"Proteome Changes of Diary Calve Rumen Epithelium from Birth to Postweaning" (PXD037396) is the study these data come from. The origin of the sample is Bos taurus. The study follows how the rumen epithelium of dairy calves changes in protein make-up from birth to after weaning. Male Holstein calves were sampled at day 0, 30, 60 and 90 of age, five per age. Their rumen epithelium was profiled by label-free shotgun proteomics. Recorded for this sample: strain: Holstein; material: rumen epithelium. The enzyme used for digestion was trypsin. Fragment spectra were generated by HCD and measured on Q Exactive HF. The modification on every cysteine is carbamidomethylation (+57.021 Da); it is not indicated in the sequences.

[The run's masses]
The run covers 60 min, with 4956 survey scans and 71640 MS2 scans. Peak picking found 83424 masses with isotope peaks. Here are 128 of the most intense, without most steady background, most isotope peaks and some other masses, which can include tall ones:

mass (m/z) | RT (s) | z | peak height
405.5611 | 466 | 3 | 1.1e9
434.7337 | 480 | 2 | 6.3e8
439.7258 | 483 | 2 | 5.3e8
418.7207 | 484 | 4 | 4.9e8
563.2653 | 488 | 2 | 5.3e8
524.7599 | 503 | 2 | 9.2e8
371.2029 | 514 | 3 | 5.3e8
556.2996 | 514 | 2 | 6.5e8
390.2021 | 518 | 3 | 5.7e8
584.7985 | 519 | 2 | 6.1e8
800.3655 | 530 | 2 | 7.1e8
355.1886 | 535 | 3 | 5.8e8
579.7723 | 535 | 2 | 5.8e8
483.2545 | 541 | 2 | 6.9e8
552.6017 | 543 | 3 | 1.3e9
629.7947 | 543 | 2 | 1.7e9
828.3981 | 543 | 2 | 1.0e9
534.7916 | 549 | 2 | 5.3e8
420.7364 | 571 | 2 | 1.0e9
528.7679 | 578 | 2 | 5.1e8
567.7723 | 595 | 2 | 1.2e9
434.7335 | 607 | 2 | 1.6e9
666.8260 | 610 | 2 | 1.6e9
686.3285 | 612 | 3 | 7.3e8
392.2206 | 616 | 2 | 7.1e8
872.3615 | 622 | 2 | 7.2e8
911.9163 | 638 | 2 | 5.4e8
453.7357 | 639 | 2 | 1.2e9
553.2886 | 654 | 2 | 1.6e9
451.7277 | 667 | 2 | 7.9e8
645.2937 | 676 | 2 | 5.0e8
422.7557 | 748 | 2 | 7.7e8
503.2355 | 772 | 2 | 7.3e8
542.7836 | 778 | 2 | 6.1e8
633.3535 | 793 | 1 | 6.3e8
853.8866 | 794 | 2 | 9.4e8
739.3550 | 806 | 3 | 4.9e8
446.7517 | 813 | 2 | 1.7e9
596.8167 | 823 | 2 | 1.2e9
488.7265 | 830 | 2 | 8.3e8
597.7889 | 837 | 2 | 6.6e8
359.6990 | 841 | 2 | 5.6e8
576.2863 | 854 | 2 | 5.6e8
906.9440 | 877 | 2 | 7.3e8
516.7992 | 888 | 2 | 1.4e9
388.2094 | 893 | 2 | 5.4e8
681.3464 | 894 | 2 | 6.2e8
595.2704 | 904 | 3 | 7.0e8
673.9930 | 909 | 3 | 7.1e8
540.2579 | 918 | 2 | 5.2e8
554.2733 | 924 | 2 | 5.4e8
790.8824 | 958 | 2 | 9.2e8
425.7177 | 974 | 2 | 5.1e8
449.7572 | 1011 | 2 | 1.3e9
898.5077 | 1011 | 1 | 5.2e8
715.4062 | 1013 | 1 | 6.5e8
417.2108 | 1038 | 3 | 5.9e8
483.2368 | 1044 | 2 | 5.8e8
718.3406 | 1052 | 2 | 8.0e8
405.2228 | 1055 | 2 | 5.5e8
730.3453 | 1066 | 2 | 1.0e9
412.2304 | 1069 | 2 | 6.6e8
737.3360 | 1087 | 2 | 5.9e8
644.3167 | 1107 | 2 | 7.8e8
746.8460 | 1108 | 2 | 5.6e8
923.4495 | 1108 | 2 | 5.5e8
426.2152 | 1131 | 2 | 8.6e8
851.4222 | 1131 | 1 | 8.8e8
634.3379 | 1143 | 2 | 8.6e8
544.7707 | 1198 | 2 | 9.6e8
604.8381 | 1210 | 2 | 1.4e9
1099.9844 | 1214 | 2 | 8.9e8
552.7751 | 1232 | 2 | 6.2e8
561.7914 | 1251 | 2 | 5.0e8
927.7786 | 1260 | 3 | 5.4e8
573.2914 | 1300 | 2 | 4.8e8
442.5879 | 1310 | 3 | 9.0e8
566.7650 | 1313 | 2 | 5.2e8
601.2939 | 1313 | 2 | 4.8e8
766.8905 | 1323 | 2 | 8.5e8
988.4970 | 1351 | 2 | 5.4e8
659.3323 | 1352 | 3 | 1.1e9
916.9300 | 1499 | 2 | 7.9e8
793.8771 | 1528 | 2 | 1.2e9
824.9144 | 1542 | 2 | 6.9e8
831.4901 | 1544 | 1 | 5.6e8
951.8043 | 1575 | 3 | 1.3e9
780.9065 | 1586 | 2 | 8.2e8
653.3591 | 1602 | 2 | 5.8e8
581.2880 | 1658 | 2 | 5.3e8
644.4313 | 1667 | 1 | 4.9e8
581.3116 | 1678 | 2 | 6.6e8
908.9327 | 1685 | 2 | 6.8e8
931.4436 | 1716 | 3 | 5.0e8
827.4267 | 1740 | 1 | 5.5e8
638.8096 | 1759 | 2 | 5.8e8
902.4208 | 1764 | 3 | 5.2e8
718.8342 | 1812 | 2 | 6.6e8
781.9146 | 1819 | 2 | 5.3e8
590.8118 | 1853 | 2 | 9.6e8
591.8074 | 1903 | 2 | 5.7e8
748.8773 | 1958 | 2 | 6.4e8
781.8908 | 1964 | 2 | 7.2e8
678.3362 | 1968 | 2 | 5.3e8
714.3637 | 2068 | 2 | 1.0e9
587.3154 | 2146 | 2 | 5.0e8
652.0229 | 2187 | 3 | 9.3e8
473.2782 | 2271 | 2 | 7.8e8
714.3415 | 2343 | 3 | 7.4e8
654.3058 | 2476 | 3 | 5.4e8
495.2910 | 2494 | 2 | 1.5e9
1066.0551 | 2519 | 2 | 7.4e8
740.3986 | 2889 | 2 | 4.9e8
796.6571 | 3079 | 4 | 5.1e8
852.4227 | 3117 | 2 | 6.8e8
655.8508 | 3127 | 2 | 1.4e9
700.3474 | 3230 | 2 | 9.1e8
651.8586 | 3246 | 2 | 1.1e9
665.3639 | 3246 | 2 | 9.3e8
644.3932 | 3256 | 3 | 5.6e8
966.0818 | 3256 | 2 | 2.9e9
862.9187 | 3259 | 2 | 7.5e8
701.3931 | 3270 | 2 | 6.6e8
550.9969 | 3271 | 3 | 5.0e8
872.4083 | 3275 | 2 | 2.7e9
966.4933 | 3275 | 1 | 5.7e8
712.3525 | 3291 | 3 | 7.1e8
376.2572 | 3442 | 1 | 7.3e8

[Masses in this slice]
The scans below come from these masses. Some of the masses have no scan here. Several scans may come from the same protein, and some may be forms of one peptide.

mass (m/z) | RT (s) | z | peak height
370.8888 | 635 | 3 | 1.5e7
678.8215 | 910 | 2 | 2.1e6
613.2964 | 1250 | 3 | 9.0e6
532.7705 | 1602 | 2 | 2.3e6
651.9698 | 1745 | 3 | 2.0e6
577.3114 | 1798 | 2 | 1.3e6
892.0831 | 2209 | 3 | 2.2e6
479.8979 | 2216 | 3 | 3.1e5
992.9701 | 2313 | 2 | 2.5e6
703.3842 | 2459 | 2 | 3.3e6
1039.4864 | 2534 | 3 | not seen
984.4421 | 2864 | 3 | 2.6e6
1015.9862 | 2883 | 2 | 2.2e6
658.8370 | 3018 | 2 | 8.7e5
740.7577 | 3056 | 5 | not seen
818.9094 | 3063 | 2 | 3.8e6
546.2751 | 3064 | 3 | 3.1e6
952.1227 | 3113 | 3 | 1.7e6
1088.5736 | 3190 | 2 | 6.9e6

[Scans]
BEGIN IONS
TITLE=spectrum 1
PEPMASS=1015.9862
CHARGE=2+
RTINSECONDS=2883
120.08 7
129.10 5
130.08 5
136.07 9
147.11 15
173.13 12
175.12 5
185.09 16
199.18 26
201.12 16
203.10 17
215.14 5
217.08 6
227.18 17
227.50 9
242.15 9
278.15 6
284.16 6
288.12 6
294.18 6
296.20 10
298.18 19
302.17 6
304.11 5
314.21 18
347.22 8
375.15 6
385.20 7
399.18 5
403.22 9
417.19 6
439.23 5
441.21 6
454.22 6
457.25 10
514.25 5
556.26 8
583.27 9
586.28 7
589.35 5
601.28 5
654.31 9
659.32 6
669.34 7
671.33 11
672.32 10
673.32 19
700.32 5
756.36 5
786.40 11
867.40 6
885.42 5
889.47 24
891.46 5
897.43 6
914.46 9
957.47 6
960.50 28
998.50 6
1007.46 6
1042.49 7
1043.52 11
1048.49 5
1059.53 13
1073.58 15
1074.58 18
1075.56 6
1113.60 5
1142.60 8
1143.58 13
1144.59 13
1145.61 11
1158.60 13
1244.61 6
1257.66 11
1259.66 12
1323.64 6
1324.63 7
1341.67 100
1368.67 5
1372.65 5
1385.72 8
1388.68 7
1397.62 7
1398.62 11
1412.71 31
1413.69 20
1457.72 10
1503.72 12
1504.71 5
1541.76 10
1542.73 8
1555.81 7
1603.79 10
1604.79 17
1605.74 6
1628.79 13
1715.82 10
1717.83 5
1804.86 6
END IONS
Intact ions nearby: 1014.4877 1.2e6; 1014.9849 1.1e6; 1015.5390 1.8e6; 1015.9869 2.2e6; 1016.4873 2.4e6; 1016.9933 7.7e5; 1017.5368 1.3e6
Sequences that fit:
1) TTLSSEAPTTQQLSEYFK: 90%
Fragment assignments: 147.11 = y1+, 294.18 = y2+, 457.25 = y3+, 586.28 = y4+, 673.32 = y5+, 786.40 = y6+, 914.46 = y7+, 1143.58 = y9+, 1244.61 = y10+, 1341.67 = y11+, 671.33 = y11++, 1412.71 = y12+, 1541.76 = y13+, 1628.79 = y14+, 1715.82 = y15+, 203.10 = b2+, 403.22 = b4+, 129.10 = y1-H2O+, 130.08 = y1-NH3+, 897.43 = y7-NH3+, 1323.64 = y11-H2O+, 1324.63 = y11-NH3+, 185.09 = b2-H2O+, 298.18 = b3-H2O+, 385.20 = b4-H2O+, 601.28 = b6-H2O+, 672.32 = b7-H2O+, 304.11 = int SSE, 120.08 = F immonium, 136.07 = Y immonium
Likely co-fragmented peptide: LISLTDENALAGNEELTVK, 2+, precursor 1015.54. Ions: 227.18 = b2+, 314.21 = b3+, 960.50 = y9+, 1073.58 = y10+, 1603.79 = y15+

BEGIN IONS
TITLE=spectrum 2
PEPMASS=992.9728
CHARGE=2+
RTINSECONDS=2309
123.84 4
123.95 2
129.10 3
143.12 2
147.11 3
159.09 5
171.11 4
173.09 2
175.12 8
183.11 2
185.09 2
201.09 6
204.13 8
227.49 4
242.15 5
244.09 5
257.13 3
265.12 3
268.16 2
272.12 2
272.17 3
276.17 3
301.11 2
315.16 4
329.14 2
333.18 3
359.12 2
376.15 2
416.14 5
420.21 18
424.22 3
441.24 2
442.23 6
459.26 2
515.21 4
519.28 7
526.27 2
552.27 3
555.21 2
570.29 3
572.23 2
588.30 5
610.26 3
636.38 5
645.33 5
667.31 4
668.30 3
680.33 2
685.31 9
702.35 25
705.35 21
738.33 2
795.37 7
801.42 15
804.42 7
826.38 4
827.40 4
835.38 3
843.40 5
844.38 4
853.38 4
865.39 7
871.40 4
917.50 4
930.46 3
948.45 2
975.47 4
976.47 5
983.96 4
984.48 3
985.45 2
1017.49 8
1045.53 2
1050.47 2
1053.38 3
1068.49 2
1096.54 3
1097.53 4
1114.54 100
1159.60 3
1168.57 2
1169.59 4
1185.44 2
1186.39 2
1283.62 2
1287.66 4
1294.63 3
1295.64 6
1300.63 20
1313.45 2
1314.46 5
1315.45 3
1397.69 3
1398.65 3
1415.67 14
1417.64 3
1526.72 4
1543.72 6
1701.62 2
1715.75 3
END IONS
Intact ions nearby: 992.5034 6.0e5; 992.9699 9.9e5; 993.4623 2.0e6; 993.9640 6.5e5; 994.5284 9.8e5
Sequences that fit:
1) LGVGDQDWPSEVGGPSQTR: 99%
Fragment assignments: 175.12 = y1+, 276.17 = y2+, 588.30 = y5+, 645.33 = y6+, 702.35 = y7+, 801.42 = y8+, 930.46 = y9+, 1017.49 = y10+, 1114.54 = y11+, 1300.63 = y12+, 1415.67 = y13+, 1543.72 = y14+, 1715.75 = y16+, 171.11 = b2+, 442.23 = b5+, 570.29 = b6+, 685.31 = b7+, 871.40 = b8+, 1096.54 = y11-H2O+, 1097.53 = y11-NH3+, 1283.62 = y12-NH3+, 1398.65 = y13-NH3+, 424.22 = b5-H2O+, 552.27 = b6-H2O+, 667.31 = b7-H2O+, 668.30 = b7-NH3+, 853.38 = b8-H2O+, 143.12 = a2+, 843.40 = a8+, 983.96 = p-H2O++, 984.48 = p-NH3++, 185.09 = int PS, 272.12 = int VGD, 301.11 = int GDQ, 329.14 = int GVGD, 359.12 = int DQD, 416.14 = int GDQD, 159.09 = W immonium

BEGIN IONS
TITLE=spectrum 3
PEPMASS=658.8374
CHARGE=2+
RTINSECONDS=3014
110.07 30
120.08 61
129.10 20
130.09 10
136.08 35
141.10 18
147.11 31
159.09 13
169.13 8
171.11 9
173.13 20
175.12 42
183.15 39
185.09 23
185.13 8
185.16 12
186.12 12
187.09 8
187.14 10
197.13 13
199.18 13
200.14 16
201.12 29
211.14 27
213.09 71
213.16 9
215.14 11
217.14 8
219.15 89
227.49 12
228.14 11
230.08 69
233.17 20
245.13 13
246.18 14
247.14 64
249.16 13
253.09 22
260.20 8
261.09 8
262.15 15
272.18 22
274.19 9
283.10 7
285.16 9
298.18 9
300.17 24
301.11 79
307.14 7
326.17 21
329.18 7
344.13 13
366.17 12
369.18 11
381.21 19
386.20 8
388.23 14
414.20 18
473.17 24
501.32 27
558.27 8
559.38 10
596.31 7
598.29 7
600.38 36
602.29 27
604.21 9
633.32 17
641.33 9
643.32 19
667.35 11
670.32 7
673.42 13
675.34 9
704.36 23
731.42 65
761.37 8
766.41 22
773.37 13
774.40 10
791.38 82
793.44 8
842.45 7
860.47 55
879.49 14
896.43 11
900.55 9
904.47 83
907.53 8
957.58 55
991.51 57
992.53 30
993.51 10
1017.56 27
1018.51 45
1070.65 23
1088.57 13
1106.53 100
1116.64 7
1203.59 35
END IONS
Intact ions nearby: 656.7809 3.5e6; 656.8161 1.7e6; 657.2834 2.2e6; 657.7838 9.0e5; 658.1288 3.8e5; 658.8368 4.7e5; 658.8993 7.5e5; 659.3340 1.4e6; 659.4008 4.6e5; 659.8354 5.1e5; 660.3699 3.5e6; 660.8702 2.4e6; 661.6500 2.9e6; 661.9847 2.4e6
Sequences that fit:
1) LPDMEMVINVR: 99%
Fragment assignments: 175.12 = y1+, 274.19 = y2+, 388.23 = y3+, 501.32 = y4+, 600.38 = y5+, 731.42 = y6+, 860.47 = y7+, 991.51 = y8+, 1106.53 = y9+, 1203.59 = y10+, 602.29 = y10++, 211.14 = b2+, 326.17 = b3+, 842.45 = y7-H2O+, 183.15 = a2+, 298.18 = a3+, 344.13 = int PDM, 473.17 = int PDME, 604.21 = int PDMEM
Likely co-fragmented peptide: VFIGNLNTLVVK, 2+, precursor 658.90. Ions: 147.11 = y1+, 246.18 = y2+, 247.14 = b2+, 559.38 = y5+, 673.42 = y6+, 900.55 = y8+, 957.58 = y9+, 1070.65 = y10+

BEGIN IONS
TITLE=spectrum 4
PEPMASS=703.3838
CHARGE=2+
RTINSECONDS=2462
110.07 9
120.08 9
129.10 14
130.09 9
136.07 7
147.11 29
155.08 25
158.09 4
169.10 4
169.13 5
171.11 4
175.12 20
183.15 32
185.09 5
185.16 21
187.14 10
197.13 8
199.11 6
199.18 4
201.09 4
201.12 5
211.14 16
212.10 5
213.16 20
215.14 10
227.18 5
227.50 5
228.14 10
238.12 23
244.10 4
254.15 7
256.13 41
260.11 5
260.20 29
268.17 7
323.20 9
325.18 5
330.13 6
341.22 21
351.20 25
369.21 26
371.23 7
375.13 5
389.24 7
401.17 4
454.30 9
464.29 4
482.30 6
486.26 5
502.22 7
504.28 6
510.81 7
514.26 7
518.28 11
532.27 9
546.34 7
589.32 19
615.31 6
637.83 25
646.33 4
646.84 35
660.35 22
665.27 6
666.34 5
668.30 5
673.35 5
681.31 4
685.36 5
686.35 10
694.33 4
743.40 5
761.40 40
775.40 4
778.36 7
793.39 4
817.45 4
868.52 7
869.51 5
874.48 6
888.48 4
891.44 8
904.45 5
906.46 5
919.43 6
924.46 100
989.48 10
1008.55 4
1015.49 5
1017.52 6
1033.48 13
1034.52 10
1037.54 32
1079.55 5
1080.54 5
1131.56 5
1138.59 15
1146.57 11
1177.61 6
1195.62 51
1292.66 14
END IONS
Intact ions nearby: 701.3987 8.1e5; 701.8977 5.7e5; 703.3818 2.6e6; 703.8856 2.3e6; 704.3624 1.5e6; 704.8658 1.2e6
Sequences that fit:
1) LPGTIYTAAEEIK: 99%
Fragment assignments: 147.11 = y1+, 260.20 = y2+, 389.24 = y3+, 518.28 = y4+, 589.32 = y5+, 660.35 = y6+, 761.40 = y7+, 924.46 = y8+, 1037.54 = y9+, 1138.59 = y10+, 1195.62 = y11+, 1292.66 = y12+, 646.84 = y12++, 211.14 = b2+, 268.17 = b3+, 369.21 = b4+, 482.30 = b5+, 817.45 = b8+, 888.48 = b9+, 1017.52 = b10+, 1146.57 = b11+, 129.10 = y1-H2O+, 130.09 = y1-NH3+, 371.23 = y3-H2O+, 743.40 = y7-H2O+, 906.46 = y8-H2O+, 1177.61 = y11-H2O+, 637.83 = y12-H2O++, 351.20 = b4-H2O+, 464.29 = b5-H2O+, 183.15 = a2+, 341.22 = a4+, 454.30 = a5+, 155.08 = int PG, 201.09 = int AE, 238.12 = int PGT-H2O, 256.13 = int PGT, 330.13 = int AEE, 401.17 = int AAEE, 532.27 = int PGTIY, 136.07 = Y immonium

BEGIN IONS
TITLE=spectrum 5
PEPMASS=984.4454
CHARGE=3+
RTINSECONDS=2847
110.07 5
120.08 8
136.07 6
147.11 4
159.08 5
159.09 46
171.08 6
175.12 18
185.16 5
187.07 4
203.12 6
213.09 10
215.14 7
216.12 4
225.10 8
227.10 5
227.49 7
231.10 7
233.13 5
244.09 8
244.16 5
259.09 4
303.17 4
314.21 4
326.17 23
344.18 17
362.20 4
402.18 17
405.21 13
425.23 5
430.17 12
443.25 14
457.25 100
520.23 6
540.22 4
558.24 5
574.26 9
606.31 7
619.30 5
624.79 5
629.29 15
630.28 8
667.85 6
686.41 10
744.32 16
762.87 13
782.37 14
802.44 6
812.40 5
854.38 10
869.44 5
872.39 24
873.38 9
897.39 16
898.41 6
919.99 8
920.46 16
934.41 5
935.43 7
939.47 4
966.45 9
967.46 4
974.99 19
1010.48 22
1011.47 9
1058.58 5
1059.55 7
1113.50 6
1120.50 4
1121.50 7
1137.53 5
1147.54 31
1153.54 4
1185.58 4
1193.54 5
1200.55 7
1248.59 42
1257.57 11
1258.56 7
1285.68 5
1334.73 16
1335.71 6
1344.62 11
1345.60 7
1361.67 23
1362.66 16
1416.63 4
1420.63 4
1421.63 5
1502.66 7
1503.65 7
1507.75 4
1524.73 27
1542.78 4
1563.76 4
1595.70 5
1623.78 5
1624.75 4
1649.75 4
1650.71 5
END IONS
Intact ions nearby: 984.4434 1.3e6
Sequences that fit:
1) DAGWPETTEAGSVFSASGSQLQDGDPGQR at M+1: 98%
Fragment assignments: 175.12 = y1+, 303.17 = y2+, 457.25 = y4+, 629.29 = y6+, 744.32 = y7+, 872.39 = y8+, 1200.55 = y11+, 1257.57 = y12+, 1344.62 = y13+, 1502.66 = y15+, 1649.75 = y16+, 187.07 = b2+, 244.09 = b3+, 430.17 = b4+, 854.38 = y8-H2O+, 967.46 = y9-H2O+, 1345.60 = y26-NH3++, 159.08 = a2+, 402.18 = a4+, 405.21 = int VFSA, 558.24 = int PETTE, 120.08 = F immonium, 159.09 = W immonium

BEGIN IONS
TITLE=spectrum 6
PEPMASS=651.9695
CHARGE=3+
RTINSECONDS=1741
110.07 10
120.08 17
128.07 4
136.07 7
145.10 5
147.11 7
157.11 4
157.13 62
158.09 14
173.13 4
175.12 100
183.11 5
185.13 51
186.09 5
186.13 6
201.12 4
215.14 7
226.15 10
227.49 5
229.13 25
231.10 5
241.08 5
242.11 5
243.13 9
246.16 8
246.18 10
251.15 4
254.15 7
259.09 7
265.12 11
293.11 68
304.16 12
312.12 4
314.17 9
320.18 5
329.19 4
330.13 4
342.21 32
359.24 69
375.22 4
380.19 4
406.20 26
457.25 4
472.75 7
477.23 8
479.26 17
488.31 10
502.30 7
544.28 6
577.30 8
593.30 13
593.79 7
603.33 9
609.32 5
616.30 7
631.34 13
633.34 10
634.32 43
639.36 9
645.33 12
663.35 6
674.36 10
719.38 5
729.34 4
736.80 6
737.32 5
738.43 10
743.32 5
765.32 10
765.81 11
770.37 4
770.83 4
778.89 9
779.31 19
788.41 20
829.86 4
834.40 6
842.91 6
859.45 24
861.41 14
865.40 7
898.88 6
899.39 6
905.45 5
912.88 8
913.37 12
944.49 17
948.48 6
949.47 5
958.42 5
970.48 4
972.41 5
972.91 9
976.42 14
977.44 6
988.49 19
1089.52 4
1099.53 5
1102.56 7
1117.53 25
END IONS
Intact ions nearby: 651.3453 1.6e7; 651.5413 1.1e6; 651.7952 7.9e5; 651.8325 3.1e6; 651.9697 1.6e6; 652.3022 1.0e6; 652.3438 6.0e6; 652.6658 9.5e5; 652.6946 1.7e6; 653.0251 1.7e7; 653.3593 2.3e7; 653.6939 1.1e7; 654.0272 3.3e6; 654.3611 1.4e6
Sequences that fit:
1) HLEVPCELDSETSQGPR: 99%
Fragment assignments: 175.12 = y1+, 329.19 = y3+, 457.25 = y4+, 229.13 = y4++, 544.28 = y5+, 645.33 = y6+, 861.41 = y8+, 976.42 = y9+, 1089.52 = y10+, 251.15 = b2+, 380.19 = b3+, 479.26 = b4+, 865.40 = b7+, 157.11 = y1-H2O+, 158.09 = y1-NH3+, 958.42 = y9-H2O+, 110.07 = H immonium
Likely co-fragmented peptide: VTASPQSLCALR, 2+, precursor 651.84. Ions: 201.12 = b2+, 359.24 = y3+, 719.38 = y6+, 944.49 = y8+, 1102.56 = y10+

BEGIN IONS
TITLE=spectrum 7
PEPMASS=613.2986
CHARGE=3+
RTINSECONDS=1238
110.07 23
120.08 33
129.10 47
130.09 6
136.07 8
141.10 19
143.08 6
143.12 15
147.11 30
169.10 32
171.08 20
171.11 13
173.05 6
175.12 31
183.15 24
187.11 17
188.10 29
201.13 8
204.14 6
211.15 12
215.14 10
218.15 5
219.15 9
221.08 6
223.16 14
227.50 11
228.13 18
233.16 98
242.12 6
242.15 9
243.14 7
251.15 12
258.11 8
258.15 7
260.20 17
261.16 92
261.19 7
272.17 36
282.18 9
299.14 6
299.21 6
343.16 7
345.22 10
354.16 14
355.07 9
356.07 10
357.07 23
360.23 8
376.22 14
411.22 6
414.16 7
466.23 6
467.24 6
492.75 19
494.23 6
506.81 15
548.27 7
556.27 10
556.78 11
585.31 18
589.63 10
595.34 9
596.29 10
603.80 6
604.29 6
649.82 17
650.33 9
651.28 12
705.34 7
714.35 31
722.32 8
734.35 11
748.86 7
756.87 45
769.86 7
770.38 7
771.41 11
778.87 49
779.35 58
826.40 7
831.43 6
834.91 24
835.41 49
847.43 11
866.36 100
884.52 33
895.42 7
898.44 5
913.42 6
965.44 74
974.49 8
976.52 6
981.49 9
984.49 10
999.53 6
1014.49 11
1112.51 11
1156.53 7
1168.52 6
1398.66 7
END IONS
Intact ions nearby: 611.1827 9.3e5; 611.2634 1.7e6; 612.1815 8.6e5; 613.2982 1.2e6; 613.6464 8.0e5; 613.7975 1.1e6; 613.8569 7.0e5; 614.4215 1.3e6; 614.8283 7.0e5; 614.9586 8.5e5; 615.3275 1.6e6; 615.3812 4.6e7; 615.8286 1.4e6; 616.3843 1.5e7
Sequences that fit:
1) APLEEEGAAAGADRVEPR: 90%
Fragment assignments: 175.12 = y1+, 272.17 = y2+, 771.41 = y6+, 585.31 = y12++, 649.82 = y13++, 714.35 = y14++, 778.87 = y15++, 835.41 = y16++, 589.63 = y17+++, 169.10 = b2+, 282.18 = b3+, 411.22 = b4+, 705.34 = y14-H2O++, 769.86 = y15-H2O++, 826.40 = y16-H2O++, 141.10 = a2+

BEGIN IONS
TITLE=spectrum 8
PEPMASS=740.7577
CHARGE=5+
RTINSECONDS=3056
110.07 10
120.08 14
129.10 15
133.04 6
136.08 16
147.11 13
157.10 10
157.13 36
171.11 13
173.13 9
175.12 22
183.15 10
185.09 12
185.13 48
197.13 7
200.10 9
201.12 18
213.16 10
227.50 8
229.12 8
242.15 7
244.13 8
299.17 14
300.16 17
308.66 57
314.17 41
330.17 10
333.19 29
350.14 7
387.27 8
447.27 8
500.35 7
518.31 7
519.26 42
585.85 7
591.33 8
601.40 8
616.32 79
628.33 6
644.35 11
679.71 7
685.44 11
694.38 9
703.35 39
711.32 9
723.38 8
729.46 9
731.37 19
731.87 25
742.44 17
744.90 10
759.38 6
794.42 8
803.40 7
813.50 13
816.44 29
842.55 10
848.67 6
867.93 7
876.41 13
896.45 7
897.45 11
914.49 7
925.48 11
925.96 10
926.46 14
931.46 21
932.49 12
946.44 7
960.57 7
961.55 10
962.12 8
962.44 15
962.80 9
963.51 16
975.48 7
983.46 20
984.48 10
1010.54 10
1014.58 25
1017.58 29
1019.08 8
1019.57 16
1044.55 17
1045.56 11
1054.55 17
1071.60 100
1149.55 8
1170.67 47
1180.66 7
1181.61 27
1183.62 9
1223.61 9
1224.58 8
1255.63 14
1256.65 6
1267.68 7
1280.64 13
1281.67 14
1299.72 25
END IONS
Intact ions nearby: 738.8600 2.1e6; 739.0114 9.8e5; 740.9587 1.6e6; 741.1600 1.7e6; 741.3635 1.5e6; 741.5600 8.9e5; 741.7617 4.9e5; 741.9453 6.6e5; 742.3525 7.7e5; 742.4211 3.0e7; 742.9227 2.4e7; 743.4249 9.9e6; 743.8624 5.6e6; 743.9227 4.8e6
Sequences that fit:
1) VPLHAFQANNYPHDFVDCSTVDKLDLSPWASR: 99%
Fragment assignments: 175.12 = y1+, 333.19 = y3+, 519.26 = y4+, 616.32 = y5+, 308.66 = y5++, 703.35 = y6+, 816.44 = y7+, 931.46 = y8+, 1044.55 = y9+, 644.35 = y11++, 867.93 = y15++, 197.13 = b2+, 447.27 = b4+, 518.31 = b5+, 1255.63 = b11+, 876.41 = b15++, 925.96 = b16++, 983.46 = b17++, 962.12 = b25+++, 110.07 = H immonium, 120.08 = F immonium, 133.04 = C(cam) immonium, 136.08 = Y immonium, 926.46 = b16++ isotope

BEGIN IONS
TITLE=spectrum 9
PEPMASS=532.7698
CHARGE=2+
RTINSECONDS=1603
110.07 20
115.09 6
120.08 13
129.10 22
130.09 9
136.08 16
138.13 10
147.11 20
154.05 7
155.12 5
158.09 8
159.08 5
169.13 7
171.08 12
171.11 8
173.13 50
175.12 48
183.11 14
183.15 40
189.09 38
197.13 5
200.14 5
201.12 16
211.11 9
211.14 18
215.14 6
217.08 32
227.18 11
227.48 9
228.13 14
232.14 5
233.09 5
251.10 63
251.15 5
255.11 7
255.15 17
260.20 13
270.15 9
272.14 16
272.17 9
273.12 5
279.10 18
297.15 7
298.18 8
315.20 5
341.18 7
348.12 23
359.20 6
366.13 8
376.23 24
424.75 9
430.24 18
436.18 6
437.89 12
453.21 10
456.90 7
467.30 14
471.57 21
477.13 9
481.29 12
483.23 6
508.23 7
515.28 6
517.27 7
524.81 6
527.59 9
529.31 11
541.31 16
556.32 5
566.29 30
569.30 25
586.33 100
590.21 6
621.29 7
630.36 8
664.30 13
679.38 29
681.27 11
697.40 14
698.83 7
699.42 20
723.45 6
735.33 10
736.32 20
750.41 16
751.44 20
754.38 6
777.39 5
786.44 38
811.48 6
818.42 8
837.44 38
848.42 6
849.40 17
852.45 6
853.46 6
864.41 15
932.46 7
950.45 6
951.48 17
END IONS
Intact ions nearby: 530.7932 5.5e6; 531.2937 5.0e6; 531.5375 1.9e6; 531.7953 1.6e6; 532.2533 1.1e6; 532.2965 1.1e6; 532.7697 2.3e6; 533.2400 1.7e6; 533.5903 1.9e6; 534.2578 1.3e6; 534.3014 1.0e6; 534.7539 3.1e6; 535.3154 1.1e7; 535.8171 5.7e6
Sequences that fit:
1) DYSLGVASPR: 99%
Fragment assignments: 175.12 = y1+, 272.17 = y2+, 359.20 = y3+, 430.24 = y4+, 529.31 = y5+, 586.33 = y6+, 699.42 = y7+, 786.44 = y8+, 279.10 = b2+, 366.13 = b3+, 158.09 = y1-NH3+, 255.15 = y2-NH3+, 569.30 = y6-NH3+, 348.12 = b3-H2O+, 251.10 = a2+, 228.13 = int GVA, 136.08 = Y immonium

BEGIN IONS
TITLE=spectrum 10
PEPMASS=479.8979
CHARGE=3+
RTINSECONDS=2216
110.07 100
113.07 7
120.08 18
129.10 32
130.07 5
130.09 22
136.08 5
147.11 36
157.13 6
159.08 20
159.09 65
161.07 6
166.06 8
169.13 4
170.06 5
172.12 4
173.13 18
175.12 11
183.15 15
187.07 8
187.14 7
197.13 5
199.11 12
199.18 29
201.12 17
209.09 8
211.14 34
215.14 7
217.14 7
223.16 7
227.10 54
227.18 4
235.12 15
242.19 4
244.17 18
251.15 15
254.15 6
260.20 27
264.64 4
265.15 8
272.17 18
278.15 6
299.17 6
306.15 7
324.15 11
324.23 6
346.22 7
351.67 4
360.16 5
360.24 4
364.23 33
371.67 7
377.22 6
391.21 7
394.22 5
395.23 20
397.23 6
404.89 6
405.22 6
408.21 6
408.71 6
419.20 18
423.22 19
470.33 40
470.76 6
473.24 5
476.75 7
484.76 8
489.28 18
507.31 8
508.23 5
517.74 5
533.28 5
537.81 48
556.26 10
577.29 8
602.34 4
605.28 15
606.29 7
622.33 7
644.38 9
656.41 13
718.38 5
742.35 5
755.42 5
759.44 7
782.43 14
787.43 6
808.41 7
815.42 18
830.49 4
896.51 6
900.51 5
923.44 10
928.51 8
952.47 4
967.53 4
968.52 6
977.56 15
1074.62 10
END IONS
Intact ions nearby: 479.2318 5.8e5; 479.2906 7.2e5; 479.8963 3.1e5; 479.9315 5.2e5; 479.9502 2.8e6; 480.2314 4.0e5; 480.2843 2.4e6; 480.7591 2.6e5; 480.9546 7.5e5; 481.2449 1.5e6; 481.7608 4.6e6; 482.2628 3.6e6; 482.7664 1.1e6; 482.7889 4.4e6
Sequences that fit:
1) DASLQDWDFGKR: 90%
Fragment assignments: 175.12 = y1+, 360.24 = y3+, 507.31 = y4+, 254.15 = y4++, 622.33 = y5+, 808.41 = y6+, 923.44 = y7+, 187.07 = b2+, 517.74 = y8-NH3++, 159.08 = a2+, 120.08 = F immonium, 159.09 = W immonium

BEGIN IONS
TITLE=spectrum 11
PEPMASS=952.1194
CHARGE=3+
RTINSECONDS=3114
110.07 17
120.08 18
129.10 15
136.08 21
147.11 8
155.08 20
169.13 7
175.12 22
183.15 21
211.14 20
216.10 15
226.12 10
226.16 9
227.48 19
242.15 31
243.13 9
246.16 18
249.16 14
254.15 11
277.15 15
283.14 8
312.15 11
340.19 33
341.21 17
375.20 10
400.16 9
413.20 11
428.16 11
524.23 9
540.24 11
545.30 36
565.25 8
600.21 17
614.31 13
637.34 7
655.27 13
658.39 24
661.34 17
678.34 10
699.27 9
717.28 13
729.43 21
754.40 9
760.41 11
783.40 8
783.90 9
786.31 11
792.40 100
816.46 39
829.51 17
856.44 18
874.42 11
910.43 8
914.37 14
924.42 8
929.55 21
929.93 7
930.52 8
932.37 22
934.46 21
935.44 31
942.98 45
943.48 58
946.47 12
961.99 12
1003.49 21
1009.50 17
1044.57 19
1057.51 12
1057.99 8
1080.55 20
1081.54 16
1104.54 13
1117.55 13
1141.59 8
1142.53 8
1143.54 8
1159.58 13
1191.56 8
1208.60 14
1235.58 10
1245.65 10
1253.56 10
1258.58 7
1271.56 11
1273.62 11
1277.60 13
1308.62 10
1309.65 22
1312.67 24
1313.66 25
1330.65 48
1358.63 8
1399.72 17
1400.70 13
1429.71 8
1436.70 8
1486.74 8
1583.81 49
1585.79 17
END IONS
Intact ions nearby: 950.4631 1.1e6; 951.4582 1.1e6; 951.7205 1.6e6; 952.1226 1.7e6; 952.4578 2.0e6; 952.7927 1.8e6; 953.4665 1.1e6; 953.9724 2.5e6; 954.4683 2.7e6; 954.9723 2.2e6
Sequences that fit:
1) ECGVGDVSQPLEPGVGNDDLSALGLEAR: 99%
Fragment assignments: 175.12 = y1+, 246.16 = y2+, 375.20 = y3+, 545.30 = y5+, 658.39 = y6+, 729.43 = y7+, 816.46 = y8+, 929.55 = y9+, 1044.57 = y10+, 1159.58 = y11+, 1273.62 = y12+, 1330.65 = y13+, 1429.71 = y14+, 1486.74 = y15+, 1583.81 = y16+, 792.40 = y16++, 961.99 = y19++, 717.28 = b7+, 932.37 = b9+, 1142.53 = b11+, 1271.56 = b12+, 1141.59 = y11-H2O+, 1312.67 = y13-H2O+, 783.40 = y16-H2O++, 783.90 = y16-NH3++, 428.16 = b4-H2O+, 600.21 = b6-H2O+, 699.27 = b7-H2O+, 786.31 = b8-H2O+, 914.37 = b9-H2O+, 1253.56 = b12-H2O+, 242.15 = int ALG, 254.15 = int PGV, 340.19 = int PLE, 540.24 = int PGVGND

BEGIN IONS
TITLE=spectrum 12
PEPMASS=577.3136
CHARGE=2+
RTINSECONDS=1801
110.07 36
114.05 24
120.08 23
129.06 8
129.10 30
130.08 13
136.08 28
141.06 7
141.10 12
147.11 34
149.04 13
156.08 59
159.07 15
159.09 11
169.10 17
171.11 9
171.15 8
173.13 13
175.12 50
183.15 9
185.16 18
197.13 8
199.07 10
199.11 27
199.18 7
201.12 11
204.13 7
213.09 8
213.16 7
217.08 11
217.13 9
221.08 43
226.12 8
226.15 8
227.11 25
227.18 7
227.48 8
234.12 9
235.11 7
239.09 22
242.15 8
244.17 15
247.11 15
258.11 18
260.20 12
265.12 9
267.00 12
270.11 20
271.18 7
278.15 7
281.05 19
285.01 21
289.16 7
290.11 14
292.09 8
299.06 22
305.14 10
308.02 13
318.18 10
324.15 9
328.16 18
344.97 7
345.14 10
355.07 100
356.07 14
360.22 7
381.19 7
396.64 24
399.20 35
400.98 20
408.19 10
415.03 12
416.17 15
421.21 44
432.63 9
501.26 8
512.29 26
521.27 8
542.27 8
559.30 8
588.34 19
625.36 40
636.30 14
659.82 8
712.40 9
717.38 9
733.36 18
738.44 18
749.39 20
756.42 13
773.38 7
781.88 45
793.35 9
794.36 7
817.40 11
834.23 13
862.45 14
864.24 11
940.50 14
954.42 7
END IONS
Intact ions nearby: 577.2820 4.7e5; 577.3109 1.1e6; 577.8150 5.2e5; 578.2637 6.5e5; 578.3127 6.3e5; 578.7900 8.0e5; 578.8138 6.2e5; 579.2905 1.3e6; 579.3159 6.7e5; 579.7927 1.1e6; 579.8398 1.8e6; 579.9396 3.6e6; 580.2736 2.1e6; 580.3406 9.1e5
Sequences that fit:
1) ASEQILLATAH: 99%
Fragment assignments: 156.08 = y1+, 227.11 = y2+, 328.16 = y3+, 399.20 = y4+, 512.29 = y5+, 625.36 = y6+, 738.44 = y7+, 159.07 = b2+, 416.17 = b4+, 381.19 = y4-H2O+, 141.06 = b2-H2O+, 270.11 = b3-H2O+, 110.07 = H immonium

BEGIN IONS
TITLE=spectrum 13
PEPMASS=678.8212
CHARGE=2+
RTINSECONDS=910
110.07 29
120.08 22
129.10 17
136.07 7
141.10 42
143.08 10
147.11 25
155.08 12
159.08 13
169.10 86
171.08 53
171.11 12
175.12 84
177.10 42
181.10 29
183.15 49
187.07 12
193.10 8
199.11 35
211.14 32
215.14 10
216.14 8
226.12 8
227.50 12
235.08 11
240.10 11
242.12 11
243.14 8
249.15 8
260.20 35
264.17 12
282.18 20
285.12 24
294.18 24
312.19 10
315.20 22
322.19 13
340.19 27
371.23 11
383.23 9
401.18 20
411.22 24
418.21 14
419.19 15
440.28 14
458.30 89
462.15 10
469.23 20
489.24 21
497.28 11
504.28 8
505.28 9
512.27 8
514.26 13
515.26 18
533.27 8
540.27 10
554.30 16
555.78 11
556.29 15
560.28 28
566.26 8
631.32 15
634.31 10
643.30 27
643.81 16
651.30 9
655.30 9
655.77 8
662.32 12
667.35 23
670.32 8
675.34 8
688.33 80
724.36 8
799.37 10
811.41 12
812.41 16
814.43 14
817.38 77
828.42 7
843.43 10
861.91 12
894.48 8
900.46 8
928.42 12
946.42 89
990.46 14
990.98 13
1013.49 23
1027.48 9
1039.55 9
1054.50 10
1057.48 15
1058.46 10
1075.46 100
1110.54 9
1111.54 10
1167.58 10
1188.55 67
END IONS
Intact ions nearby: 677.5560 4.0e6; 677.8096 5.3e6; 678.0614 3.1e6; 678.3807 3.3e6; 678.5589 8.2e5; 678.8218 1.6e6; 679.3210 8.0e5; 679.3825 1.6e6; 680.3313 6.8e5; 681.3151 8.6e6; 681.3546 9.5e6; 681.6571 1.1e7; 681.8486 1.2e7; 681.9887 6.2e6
Relative to scan 7, the neutral mass is about 481.25 Da lighter. The peaks in common include scan 7's b2+, b3+, b4+ and y1+.
Sequences that fit:
1) APLEEEGAAAGADR: 99%
Fragment assignments: 175.12 = y1+, 418.21 = y4+, 489.24 = y5+, 560.28 = y6+, 631.32 = y7+, 688.33 = y8+, 817.38 = y9+, 946.42 = y10+, 1075.46 = y11+, 1188.55 = y12+, 643.30 = y13++, 169.10 = b2+, 282.18 = b3+, 411.22 = b4+, 540.27 = b5+, 401.18 = y4-NH3+, 799.37 = y9-H2O+, 928.42 = y10-H2O+, 634.31 = y13-H2O++, 264.17 = b3-H2O+, 651.30 = b6-H2O+, 141.10 = a2+, 383.23 = a4+, 512.27 = a5+, 670.32 = p-NH3++, 143.08 = int AA, 159.08 = int EG-CO, 183.15 = int PL-CO, 187.07 = int EG, 211.14 = int PL, 340.19 = int PLE, 469.23 = int PLEE

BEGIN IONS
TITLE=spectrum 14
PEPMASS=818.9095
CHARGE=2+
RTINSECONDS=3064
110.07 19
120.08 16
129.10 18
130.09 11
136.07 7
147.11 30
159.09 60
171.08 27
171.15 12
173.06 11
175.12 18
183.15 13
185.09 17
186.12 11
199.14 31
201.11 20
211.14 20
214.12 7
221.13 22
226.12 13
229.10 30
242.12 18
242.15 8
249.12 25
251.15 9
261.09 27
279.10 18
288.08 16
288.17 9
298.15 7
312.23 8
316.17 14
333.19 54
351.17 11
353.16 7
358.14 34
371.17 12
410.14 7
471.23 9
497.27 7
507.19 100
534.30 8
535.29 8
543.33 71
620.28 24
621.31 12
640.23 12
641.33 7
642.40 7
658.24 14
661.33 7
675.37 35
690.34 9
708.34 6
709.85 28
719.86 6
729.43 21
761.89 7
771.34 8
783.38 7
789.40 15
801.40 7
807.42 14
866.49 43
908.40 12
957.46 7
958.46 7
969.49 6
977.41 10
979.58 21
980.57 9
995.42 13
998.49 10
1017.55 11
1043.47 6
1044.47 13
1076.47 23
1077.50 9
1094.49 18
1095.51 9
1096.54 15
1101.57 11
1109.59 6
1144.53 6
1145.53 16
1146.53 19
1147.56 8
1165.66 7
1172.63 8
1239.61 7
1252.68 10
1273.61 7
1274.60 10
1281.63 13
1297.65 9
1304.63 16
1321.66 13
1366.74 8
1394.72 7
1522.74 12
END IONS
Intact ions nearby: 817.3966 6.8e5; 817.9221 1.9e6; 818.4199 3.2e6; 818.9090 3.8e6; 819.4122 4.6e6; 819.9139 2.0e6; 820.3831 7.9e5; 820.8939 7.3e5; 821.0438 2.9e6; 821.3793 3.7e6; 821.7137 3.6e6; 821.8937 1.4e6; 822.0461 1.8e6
Sequences that fit:
1) DGDPSWIHSVPIWK: 99%
Fragment assignments: 147.11 = y1+, 333.19 = y2+, 543.33 = y4+, 642.40 = y5+, 729.43 = y6+, 866.49 = y7+, 979.58 = y8+, 1165.66 = y9+, 1252.68 = y10+, 675.37 = y11++, 173.06 = b2+, 288.08 = b3+, 658.24 = b6+, 771.34 = b7+, 908.40 = b8+, 995.42 = b9+, 1094.49 = b10+, 1304.63 = b12+, 129.10 = y1-H2O+, 130.09 = y1-NH3+, 316.17 = y2-NH3+, 640.23 = b6-H2O+, 977.41 = b9-H2O+, 1076.47 = b10-H2O+, 353.16 = int PSW-H2O, 371.17 = int PSW, 708.34 = int PSWIHS, 110.07 = H immonium, 159.09 = W immonium

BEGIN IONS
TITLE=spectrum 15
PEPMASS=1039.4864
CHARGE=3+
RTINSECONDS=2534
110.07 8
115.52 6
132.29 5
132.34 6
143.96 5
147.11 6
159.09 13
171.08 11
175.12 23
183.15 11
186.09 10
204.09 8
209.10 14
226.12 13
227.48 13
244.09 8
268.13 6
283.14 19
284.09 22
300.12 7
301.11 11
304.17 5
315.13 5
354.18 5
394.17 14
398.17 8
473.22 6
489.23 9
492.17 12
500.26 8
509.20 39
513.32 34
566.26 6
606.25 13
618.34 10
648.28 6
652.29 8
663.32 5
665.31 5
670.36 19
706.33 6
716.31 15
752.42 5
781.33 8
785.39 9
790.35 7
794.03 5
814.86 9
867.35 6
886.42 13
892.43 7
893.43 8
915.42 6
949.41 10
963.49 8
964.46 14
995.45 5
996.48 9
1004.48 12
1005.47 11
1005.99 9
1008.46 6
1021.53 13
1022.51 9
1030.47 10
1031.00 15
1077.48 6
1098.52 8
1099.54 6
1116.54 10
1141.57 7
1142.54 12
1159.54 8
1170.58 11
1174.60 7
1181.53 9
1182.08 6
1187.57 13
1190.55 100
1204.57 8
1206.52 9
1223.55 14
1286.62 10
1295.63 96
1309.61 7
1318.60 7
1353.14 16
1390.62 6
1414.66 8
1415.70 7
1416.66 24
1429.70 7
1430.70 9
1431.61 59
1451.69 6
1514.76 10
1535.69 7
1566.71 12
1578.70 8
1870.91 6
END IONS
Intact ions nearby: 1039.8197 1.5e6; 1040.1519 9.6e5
Sequences that fit:
1) EPGQDPLPSWRPQPDGEASWTDAVHSTR: 90%
Fragment assignments: 175.12 = y1+, 500.26 = y4+, 670.36 = y6+, 785.39 = y7+, 886.42 = y8+, 1159.54 = y10+, 1416.66 = y13+, 814.86 = y15++, 1005.47 = y18++, 1098.52 = y19++, 1190.55 = y21++, 1295.63 = y23++, 1353.14 = y24++, 1142.54 = y10-NH3+, 996.48 = y18-H2O++, 1181.53 = y21-H2O++, 1286.62 = y23-H2O++, 394.17 = b4-H2O+, 509.20 = b5-H2O+, 606.25 = b6-H2O+, 283.14 = int PGQ, 301.11 = int GQD, 398.17 = int PGQD, 110.07 = H immonium, 159.09 = W immonium

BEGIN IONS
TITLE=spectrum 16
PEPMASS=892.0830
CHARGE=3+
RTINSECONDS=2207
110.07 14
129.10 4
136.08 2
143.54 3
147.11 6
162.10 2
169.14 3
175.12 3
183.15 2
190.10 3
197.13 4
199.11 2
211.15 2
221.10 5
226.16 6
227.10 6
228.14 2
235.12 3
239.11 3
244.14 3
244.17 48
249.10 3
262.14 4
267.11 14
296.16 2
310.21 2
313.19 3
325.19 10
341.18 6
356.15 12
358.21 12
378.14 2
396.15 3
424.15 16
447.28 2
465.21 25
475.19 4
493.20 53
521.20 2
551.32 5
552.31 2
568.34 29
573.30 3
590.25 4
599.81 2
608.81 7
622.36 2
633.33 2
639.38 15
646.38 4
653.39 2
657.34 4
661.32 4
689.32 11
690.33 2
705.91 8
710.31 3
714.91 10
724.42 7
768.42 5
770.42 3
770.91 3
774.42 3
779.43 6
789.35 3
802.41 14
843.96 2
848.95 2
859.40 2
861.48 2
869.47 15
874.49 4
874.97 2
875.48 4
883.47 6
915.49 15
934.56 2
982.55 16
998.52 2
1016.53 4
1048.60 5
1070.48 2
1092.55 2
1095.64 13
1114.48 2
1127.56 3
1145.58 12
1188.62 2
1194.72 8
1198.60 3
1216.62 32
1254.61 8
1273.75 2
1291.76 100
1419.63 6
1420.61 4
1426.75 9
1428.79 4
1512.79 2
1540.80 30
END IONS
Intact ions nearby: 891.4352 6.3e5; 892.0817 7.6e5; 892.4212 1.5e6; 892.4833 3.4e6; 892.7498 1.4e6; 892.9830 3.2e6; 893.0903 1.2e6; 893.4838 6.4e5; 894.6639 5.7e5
Sequences that fit:
1) VPLHAFQANNYPHDFVDCSTVDK: 90%
Fragment assignments: 147.11 = y1+, 262.14 = y2+, 1070.48 = y9+, 1419.63 = y12+, 710.31 = y12++, 1114.48 = y19++, 197.13 = b2+, 310.21 = b3+, 447.28 = b4+, 1092.55 = b10+, 129.10 = y1-H2O+, 169.14 = a2+, 110.07 = H immonium, 136.08 = Y immonium

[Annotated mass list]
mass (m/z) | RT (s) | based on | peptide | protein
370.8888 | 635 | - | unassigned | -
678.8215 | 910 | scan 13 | APLEEEGAAAGADR | TNKS1BP1
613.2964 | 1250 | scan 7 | APLEEEGAAAGADRVEPR | TNKS1BP1
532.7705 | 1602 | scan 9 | DYSLGVASPR | TNKS1BP1
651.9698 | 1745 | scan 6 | HLEVPCELDSETSQGPR | TNKS1BP1
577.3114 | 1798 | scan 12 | ASEQILLATAH | LPO
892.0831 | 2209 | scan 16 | VPLHAFQANNYPHDFVDCSTVDK | LPO
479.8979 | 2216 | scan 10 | DASLQDWDFGKR | TNKS1BP1
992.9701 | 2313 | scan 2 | LGVGDQDWPSEVGGPSQTR | TNKS1BP1
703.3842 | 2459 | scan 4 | LPGTIYTAAEEIK | HSDL2
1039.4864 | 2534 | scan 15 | EPGQDPLPSWRPQPDGEASWTDAVHSTR | TNKS1BP1
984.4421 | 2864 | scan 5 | DAGWPETTEAGSVFSASGSQLQDGDPGQR at M+1 | TNKS1BP1
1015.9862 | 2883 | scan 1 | TTLSSEAPTTQQLSEYFK | LPO
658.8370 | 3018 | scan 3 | LPDMEMVINVR | POGLUT1
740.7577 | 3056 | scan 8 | VPLHAFQANNYPHDFVDCSTVDKLDLSPWASR | LPO
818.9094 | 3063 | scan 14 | DGDPSWIHSVPIWK | SULT2B1
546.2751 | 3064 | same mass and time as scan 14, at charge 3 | DGDPSWIHSVPIWK | SULT2B1
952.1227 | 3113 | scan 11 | ECGVGDVSQPLEPGVGNDDLSALGLEAR | TNKS1BP1
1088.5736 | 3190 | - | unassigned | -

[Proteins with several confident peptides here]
- Scans 1, 8, 12 and 16: 4 peptides of Lactoperoxidase (LPO, P80025). These scans cover residues 58-75, 373-383 and 679-710 of its 712 residues.
- Scans 2, 5, 6, 7, 9, 10, 11, 13 and 15: 9 peptides of Tankyrase 1 binding protein 1 (TNKS1BP1, A0A3Q1N4H7). These scans cover residues 860-869, 1002-1013, 1112-1140, 1307-1325, 1379-1395, 1421-1448 and 1537-1582 of its 1774 residues.